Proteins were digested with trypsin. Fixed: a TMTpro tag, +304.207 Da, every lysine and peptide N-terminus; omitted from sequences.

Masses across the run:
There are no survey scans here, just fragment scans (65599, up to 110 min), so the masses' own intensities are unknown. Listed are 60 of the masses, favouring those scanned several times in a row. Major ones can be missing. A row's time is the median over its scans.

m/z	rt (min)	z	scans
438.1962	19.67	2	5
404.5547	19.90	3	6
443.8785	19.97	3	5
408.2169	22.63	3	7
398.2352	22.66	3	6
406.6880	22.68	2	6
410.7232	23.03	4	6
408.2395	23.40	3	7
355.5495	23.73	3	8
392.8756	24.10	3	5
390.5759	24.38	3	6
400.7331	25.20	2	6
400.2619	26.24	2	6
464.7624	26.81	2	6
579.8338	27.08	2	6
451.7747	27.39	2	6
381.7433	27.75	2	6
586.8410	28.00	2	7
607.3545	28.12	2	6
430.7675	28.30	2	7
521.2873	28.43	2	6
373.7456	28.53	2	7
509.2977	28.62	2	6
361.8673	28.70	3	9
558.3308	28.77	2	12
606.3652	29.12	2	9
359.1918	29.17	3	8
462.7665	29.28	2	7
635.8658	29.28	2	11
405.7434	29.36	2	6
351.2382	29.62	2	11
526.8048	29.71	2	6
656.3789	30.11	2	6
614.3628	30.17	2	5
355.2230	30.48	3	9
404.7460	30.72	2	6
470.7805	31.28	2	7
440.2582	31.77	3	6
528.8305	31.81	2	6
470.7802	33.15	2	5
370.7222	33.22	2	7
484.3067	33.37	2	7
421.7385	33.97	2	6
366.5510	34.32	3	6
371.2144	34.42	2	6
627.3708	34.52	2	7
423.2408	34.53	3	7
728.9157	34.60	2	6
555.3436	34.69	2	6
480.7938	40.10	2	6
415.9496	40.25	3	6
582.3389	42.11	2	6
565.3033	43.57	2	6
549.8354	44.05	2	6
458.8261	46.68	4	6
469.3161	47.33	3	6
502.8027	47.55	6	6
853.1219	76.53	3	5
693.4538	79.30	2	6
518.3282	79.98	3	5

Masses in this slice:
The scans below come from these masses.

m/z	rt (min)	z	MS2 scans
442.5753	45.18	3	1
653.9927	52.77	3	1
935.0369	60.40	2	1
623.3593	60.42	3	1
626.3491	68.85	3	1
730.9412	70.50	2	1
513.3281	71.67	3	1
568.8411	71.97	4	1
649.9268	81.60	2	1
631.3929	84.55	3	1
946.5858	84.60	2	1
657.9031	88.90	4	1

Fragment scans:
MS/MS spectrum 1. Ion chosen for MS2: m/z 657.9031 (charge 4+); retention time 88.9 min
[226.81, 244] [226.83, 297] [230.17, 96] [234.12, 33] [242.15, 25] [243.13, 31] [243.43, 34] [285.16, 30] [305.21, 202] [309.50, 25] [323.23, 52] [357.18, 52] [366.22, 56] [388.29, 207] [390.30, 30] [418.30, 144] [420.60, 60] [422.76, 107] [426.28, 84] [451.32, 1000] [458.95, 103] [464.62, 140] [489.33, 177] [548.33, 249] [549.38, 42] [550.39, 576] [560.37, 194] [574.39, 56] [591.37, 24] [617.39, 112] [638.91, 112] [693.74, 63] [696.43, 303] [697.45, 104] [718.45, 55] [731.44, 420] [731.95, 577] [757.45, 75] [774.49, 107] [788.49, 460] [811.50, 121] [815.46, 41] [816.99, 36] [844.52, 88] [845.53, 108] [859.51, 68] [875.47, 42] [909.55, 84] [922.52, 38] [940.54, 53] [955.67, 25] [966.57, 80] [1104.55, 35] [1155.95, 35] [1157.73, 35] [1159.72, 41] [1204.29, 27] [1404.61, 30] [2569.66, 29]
Top hit: LAAGNLKDALLENFVK
Probability: 99%
Runners-up: none in contention
Ion assignments: 243.13 internal LE | 285.16 internal GNL | 305.21 cleaved tag | 357.18 internal LEN | 390.30 a1+ | 418.30 b1+ | 451.32 y1+ | 489.33 b2+ | 548.33 internal KD | 550.39 y2+ | 560.37 b3+ | 617.39 b4+ | 638.91 b7++ | 696.43 b8++ | 697.45 y3+ | 731.44 b5+ | 731.95 b9++ | 788.49 b10++ | 811.50 y4+ | 844.52 b6+ | 909.55 b12++ | 922.52 y5-H2O+ | 940.54 y5+ | 966.57 b13++

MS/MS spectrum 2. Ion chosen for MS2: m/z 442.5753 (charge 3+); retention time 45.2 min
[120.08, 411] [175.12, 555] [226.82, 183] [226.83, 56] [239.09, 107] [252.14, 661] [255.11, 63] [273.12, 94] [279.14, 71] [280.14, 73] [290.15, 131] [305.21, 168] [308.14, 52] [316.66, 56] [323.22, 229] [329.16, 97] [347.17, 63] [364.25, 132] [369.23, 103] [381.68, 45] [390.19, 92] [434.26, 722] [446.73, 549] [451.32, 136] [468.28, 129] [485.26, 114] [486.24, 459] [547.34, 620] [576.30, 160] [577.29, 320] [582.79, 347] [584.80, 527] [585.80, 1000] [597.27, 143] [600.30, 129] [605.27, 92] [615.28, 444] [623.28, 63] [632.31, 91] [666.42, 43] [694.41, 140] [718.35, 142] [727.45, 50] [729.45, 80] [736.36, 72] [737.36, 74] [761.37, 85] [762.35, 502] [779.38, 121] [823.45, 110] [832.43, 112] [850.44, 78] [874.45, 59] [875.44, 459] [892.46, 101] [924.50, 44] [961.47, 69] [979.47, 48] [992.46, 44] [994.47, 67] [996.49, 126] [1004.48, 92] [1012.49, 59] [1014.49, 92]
Top hit: ELFEGRDR
Probability: 99%
Runners-up: none in contention
Ion assignments: 120.08 imm F | 175.12 y1+ | 252.14 y4++ | 273.12 y2-NH3+ | 290.15 y2+ | 305.21 cleaved tag | 316.66 y5++ | 329.16 internal GRD | 381.68 y6-NH3++ | 390.19 y6++ | 434.26 b1+ | 446.73 y7++ | 485.26 y4-H2O+ | 486.24 y4-NH3+ | 547.34 b2+ | 615.28 y5-NH3+ | 632.31 y5+ | 666.42 a3+ | 694.41 b3+ | 761.37 y6-H2O+ | 762.35 y6-NH3+ | 779.38 y6+ | 823.45 b4+ | 874.45 y7-H2O+ | 875.44 y7-NH3+ | 892.46 y7+

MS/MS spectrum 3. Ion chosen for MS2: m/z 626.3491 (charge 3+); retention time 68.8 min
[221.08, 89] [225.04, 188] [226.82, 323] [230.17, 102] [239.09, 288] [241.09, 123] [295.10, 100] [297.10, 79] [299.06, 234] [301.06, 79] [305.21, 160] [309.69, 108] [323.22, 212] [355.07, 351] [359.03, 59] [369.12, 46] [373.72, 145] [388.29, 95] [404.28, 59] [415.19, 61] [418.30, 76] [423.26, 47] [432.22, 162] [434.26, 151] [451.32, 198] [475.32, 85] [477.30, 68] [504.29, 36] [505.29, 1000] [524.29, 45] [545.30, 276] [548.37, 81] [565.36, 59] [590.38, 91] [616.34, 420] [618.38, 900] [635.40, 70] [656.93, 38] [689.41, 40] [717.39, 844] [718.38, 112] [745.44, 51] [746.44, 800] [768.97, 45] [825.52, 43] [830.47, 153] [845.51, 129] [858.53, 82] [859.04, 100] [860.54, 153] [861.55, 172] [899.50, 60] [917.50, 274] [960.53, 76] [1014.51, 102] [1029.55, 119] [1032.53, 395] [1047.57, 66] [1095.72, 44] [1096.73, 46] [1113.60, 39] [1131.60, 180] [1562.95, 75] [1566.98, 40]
Top hit: EALQVDSLTAIQER
Probability: 99%
Runners-up: none in contention
Ion assignments: 305.21 cleaved tag | 415.19 y3-NH3+ | 432.22 y3+ | 434.26 b1+ | 477.30 a2+ | 505.29 b2+ | 545.30 y4+ | 590.38 a3+ | 616.34 y5+ | 618.38 b3+ | 717.39 y6+ | 746.44 b4+ | 830.47 y7+ | 845.51 b5+ | 899.50 y8-H2O+ | 917.50 y8+ | 960.53 b6+ | 1014.51 y9-H2O+ | 1029.55 b7-H2O+ | 1032.53 y9+ | 1047.57 b7+ | 1113.60 y10-H2O+ | 1131.60 y10+

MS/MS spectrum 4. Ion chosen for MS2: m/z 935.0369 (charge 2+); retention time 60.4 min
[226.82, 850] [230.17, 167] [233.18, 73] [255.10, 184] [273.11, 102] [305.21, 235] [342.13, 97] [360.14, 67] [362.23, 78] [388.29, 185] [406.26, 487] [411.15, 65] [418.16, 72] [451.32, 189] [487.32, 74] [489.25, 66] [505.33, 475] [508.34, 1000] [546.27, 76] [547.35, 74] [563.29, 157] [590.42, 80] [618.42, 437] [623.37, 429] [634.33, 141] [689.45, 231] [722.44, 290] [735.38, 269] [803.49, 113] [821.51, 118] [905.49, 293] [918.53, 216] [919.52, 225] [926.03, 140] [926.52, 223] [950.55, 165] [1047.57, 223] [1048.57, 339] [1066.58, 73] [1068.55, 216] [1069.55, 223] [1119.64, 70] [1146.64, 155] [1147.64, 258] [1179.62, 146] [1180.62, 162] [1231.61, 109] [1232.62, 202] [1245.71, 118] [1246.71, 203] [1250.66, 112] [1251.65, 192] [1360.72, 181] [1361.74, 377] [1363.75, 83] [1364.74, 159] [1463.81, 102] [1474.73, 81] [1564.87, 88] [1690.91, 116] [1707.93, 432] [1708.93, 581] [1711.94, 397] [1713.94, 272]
Top hit: TVLANDEVVDGK isolated at M+1
Probability: 99%
Runners-up: none in contention
Ion assignments: 305.21 cleaved tag | 406.26 b1+ | 451.32 y1+ | 487.32 b2-H2O+ | 505.33 b2+ | 508.34 y2+ | 590.42 a3+ | 618.42 b3+ | 623.37 y3+ | 689.45 b4+ | 722.44 y4+ | 803.49 b5+ | 821.51 y5+ | 918.53 b6+ | 926.03 precursor-NH3++ | 926.52 precursor-NH3++ M+1 | 950.55 y6+ | 1047.57 b7+ | 1048.57 b7+ M+1 | 1146.64 b8+ | 1147.64 b8+ M+1 | 1179.62 y8+ | 1180.62 y8+ M+1 | 1245.71 b9+ | 1246.71 b9+ M+1 | 1250.66 y9+ | 1360.72 b10+ | 1361.74 b10+ M+1 | 1363.75 y10+ | 1364.74 y10+ M+1

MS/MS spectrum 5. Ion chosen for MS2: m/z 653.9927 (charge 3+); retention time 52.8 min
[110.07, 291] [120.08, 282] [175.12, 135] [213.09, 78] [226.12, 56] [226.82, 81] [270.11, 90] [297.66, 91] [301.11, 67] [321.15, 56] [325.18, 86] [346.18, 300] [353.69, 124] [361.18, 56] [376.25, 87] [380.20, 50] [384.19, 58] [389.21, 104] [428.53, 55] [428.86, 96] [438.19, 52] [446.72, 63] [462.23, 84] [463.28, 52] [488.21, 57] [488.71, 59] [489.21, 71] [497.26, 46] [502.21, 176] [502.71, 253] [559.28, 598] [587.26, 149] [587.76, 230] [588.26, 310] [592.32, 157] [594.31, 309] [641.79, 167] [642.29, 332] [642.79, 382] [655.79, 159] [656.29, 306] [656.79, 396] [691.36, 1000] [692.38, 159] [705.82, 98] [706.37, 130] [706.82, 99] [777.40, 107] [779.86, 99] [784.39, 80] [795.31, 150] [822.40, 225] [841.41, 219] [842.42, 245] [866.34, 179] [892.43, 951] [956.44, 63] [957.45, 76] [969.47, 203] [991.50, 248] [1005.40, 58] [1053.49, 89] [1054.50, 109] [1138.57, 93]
Top hit: ASQ[Deamidated]GGADVFMPPANHR
Probability: 99%
Runners-up: none in contention
Ion assignments: 110.07 imm H | 120.08 imm F | 175.12 y1+ | 297.66 y5++ | 301.11 internal GGAD | 346.18 y6++ | 376.25 b1+ | 463.28 b2+ | 497.26 y4+ | 592.32 b3+ | 594.31 y5+ | 691.36 y6+ | 706.37 b5+ | 777.40 b6+ | 822.40 y7+ | 892.43 b7+ | 969.47 y8+ | 991.50 b8+ | 1138.57 b9+

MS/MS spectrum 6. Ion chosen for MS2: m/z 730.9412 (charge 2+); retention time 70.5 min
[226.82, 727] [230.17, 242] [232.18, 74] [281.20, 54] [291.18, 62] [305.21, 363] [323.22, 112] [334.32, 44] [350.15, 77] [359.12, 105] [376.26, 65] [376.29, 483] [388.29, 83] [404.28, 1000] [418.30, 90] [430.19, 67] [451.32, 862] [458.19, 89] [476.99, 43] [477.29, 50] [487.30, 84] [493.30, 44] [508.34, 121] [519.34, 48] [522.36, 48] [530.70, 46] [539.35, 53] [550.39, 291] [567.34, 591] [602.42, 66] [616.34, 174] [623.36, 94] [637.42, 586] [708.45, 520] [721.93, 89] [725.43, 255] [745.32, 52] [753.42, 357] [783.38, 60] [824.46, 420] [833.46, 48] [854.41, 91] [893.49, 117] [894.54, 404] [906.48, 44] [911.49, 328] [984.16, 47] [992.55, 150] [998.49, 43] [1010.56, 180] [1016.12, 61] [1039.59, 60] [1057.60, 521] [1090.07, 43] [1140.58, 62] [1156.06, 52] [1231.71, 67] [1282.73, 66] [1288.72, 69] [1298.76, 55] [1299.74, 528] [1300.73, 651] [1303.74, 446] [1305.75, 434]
Top hit: VYWASVK
Probability: 99%
Runners-up: none in contention
Ion assignments: 305.21 cleaved tag | 350.15 internal YW | 376.29 a1+ | 404.28 b1+ | 451.32 y1+ | 539.35 a2+ | 550.39 y2+ | 567.34 b2+ | 637.42 y3+ | 708.45 y4+ | 721.93 precursor-H2O++ | 725.43 a3+ | 753.42 b3+ | 824.46 b4+ | 893.49 b5-H2O+ | 894.54 y5+ | 911.49 b5+ | 992.55 b6-H2O+ | 1010.56 b6+ | 1039.59 y6-H2O+ | 1057.60 y6+

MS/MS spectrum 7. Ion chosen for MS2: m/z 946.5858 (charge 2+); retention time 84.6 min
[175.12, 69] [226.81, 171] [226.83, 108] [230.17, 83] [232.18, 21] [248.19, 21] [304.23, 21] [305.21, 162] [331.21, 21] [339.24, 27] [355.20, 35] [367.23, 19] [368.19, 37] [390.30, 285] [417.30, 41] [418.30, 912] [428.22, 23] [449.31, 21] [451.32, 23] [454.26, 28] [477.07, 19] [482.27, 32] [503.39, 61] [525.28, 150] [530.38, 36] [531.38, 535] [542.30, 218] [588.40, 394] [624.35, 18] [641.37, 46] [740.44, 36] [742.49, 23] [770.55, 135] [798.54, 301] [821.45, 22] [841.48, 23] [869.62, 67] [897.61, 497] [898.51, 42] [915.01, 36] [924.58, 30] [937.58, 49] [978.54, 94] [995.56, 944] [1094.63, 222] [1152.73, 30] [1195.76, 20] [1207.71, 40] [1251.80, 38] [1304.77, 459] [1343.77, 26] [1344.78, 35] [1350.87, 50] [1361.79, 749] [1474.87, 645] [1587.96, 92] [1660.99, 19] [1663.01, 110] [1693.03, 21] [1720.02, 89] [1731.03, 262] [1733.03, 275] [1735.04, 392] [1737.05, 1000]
Top hit: LLGPIVPGTVVPNGVR
Probability: 99%
Runners-up: none in contention
Ion assignments: 175.12 y1+ | 305.21 cleaved tag | 331.21 y3+ | 355.20 internal VPGT | 367.23 internal GPIV | 368.19 internal VPNG | 390.30 a1+ | 418.30 b1+ | 428.22 y4-NH3+ | 454.26 internal PGTVV | 503.39 a2+ | 525.28 y5-NH3+ | 531.38 b2+ | 542.30 y5+ | 588.40 b3+ | 624.35 y6-NH3+ | 641.37 y6+ | 740.44 y7+ | 770.55 a5+ | 798.54 b5+ | 841.48 y8+ | 869.62 a6+ | 897.61 b6+ | 898.51 y9+ | 937.58 precursor-H2O++ | 978.54 y10-NH3+ | 995.56 y10+ | 1094.63 y11+ | 1152.73 b9+ | 1207.71 y12+ | 1251.80 b10+ | 1304.77 y13+ | 1343.77 y14-H2O+ | 1344.78 y14-H2O+ M+1 | 1350.87 b11+ | 1361.79 y14+ | 1474.87 y15+

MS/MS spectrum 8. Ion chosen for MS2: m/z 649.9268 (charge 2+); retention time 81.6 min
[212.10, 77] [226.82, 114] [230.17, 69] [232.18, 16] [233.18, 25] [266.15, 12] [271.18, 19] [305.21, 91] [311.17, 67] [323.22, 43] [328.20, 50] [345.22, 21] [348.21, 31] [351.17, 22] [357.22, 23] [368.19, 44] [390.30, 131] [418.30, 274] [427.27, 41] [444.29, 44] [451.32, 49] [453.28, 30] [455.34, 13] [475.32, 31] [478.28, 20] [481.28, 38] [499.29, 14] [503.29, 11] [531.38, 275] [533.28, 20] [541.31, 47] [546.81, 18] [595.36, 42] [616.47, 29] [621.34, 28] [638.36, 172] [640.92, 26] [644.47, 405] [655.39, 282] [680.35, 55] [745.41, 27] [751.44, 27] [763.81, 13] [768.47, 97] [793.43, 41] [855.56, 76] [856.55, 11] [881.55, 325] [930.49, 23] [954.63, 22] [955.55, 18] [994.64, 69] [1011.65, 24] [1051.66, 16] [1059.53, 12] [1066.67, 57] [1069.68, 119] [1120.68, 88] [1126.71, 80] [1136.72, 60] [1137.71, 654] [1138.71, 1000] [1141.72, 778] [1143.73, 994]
Top hit: ILIPNVGLR
Probability: 99%
Runners-up: none in contention
Ion assignments: 271.18 y2-NH3+ | 305.21 cleaved tag | 311.17 internal PNV | 328.20 y6++ | 345.22 y3+ | 368.19 internal PNVG | 390.30 a1+ | 418.30 b1+ | 427.27 y4-NH3+ | 444.29 y4+ | 481.28 internal PNVGL | 531.38 b2+ | 541.31 y5-NH3+ | 616.47 a3+ | 638.36 y6-NH3+ | 640.92 precursor-H2O++ | 644.47 b3+ | 655.39 y6+ | 751.44 y7-NH3+ | 768.47 y7+ | 855.56 b5+ | 881.55 y8+ | 954.63 b6+ | 1011.65 b7+

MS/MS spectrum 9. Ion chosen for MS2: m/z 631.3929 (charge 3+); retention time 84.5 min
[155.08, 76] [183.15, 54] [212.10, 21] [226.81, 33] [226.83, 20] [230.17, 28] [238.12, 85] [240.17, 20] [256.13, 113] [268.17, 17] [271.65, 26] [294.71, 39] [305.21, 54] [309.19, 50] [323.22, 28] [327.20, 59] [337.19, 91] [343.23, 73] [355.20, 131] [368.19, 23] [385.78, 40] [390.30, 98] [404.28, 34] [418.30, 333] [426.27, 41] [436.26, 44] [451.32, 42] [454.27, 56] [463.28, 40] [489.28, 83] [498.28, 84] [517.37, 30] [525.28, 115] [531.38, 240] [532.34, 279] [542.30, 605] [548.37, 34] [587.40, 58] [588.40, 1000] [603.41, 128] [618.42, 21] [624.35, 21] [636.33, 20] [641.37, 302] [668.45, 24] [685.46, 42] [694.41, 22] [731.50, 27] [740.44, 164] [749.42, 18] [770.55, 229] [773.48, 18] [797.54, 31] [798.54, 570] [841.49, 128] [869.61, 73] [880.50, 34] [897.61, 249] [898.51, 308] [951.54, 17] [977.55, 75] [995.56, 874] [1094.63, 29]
The same neutral mass as scan 7, in a different charge state and at about the same time. Shared peaks include that scan's b6+, y5+, y6+, y7+, y8+, y9+, y10+ and y11+.
Top hit: LLGPIVPGTVVPNGVR
Probability: 99%
Runners-up: none in contention
Ion assignments: 155.08 internal GP | 212.10 internal PN | 238.12 internal PGT-H2O | 256.13 internal PGT | 268.17 internal LGP | 271.65 y5++ | 305.21 cleaved tag | 355.20 internal VPGT | 368.19 internal VPNG | 390.30 a1+ | 418.30 b1+ | 454.27 internal PGTVV | 489.28 y10-H2O++ | 498.28 y10++ | 525.28 y5-NH3+ | 531.38 b2+ | 542.30 y5+ | 588.40 b3+ | 624.35 y6-NH3+ | 641.37 y6+ | 685.46 b4+ | 740.44 y7+ | 770.55 a5+ | 798.54 b5+ | 841.49 y8+ | 869.61 a6+ | 880.50 y9-H2O+ | 897.61 b6+ | 898.51 y9+ | 977.55 y10-H2O+ | 995.56 y10+ | 1094.63 y11+

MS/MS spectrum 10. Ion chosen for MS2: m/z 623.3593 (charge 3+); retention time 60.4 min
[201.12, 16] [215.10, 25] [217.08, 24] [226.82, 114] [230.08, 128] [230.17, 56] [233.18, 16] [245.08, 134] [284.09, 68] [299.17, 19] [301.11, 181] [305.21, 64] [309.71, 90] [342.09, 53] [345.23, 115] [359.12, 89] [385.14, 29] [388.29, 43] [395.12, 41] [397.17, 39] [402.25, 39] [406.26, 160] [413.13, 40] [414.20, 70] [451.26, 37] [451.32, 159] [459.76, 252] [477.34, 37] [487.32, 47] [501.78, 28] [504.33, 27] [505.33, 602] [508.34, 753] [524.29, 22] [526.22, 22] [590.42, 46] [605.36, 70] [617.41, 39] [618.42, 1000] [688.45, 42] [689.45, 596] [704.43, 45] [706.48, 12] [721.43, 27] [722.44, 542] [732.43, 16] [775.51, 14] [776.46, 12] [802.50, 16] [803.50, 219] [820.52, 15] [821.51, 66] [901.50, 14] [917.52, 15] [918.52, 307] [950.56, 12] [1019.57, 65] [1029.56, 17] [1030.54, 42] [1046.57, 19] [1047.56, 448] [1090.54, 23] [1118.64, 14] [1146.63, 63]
Top hit: TVLANDEVVDGK
Probability: 99%
Runners-up: none in contention
Ion assignments: 215.10 internal VD | 217.08 internal DE-CO | 230.08 internal ND | 245.08 internal DE | 299.17 internal LAN | 301.11 internal AND | 305.21 cleaved tag | 359.12 internal NDE | 402.25 y5-H2O++ | 406.26 b1+ | 414.20 internal LAND | 451.32 y1+ | 477.34 a2+ | 487.32 b2-H2O+ | 505.33 b2+ | 508.34 y2+ | 524.29 y7-H2O++ | 590.42 a3+ | 605.36 y3-H2O+ | 618.42 b3+ | 689.45 b4+ | 704.43 y4-H2O+ | 722.44 y4+ | 803.50 b5+ | 821.51 y5+ | 901.50 b6-NH3+ | 918.52 b6+ | 950.56 y6+ | 1019.57 a7+ | 1029.56 b7-H2O+ | 1030.54 b7-NH3+ | 1047.56 b7+ | 1118.64 a8+ | 1146.63 b8+

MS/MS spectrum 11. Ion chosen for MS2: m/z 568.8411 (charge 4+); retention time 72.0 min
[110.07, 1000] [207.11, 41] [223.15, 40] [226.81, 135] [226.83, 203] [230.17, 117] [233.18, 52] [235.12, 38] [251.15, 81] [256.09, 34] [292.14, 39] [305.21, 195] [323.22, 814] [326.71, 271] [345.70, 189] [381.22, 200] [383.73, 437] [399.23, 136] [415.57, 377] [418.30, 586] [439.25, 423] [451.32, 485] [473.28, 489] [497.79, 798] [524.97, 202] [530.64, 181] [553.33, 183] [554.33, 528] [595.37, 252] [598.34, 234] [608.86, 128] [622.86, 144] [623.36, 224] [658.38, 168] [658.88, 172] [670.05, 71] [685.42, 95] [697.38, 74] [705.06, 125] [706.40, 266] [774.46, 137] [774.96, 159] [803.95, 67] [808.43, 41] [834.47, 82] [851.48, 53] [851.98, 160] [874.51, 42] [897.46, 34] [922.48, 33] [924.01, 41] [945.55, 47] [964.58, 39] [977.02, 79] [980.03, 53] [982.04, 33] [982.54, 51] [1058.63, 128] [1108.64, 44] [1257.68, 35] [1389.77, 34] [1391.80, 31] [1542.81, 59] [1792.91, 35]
Top hit: TFHALALHIIQQGSK
Probability: 99%
Runners-up: none in contention
Ion assignments: 110.07 imm H | 305.21 cleaved tag | 345.70 b3++ | 381.22 b4++ | 399.23 b8+++ | 451.32 y1+ | 473.28 b6++ | 553.33 b2+ | 595.37 y3+ | 598.34 b8++ | 706.40 y4-NH3+ | 834.47 y5-NH3+ | 874.51 b5+ | 945.55 b6+ | 964.58 y6+ | 1058.63 b7+

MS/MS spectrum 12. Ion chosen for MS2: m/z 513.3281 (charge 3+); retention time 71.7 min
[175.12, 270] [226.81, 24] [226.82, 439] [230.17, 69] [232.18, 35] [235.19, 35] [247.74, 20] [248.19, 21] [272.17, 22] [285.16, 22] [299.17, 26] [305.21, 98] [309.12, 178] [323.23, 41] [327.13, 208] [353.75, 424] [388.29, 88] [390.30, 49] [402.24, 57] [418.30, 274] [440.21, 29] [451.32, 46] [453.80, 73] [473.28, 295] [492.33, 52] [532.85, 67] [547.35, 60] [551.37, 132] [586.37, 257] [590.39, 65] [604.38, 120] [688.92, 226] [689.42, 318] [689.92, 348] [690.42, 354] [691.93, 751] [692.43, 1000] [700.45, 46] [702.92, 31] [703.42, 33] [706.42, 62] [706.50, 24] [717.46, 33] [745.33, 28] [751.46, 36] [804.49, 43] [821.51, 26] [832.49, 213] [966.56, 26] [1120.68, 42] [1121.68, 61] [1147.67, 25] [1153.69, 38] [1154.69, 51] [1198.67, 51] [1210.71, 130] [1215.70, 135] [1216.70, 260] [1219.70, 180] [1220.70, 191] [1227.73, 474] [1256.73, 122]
Top hit: LWLDVKR
Probability: 90%
Runners-up: none in contention
Ion assignments: 175.12 y1+ | 305.21 cleaved tag | 353.75 y3++ | 390.30 a1+ | 418.30 b1+ | 586.37 b2-H2O+ | 590.39 y2-NH3+ | 604.38 b2+ | 706.50 y3+ | 717.46 b3+ | 804.49 y4-NH3+ | 821.51 y4+ | 832.49 b4+ | 1120.68 y6+

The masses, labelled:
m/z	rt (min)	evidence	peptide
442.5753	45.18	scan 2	ELFEGRDR
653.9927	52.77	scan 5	ASQ[Deamidated]GGADVFMPPANHR
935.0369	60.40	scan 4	TVLANDEVVDGK isolated at M+1
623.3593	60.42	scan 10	TVLANDEVVDGK
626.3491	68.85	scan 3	EALQVDSLTAIQER
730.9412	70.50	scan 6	VYWASVK
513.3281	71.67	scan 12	LWLDVKR
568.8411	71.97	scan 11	TFHALALHIIQQGSK
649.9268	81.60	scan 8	ILIPNVGLR
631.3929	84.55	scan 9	LLGPIVPGTVVPNGVR
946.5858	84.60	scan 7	LLGPIVPGTVVPNGVR
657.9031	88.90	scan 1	LAAGNLKDALLENFVK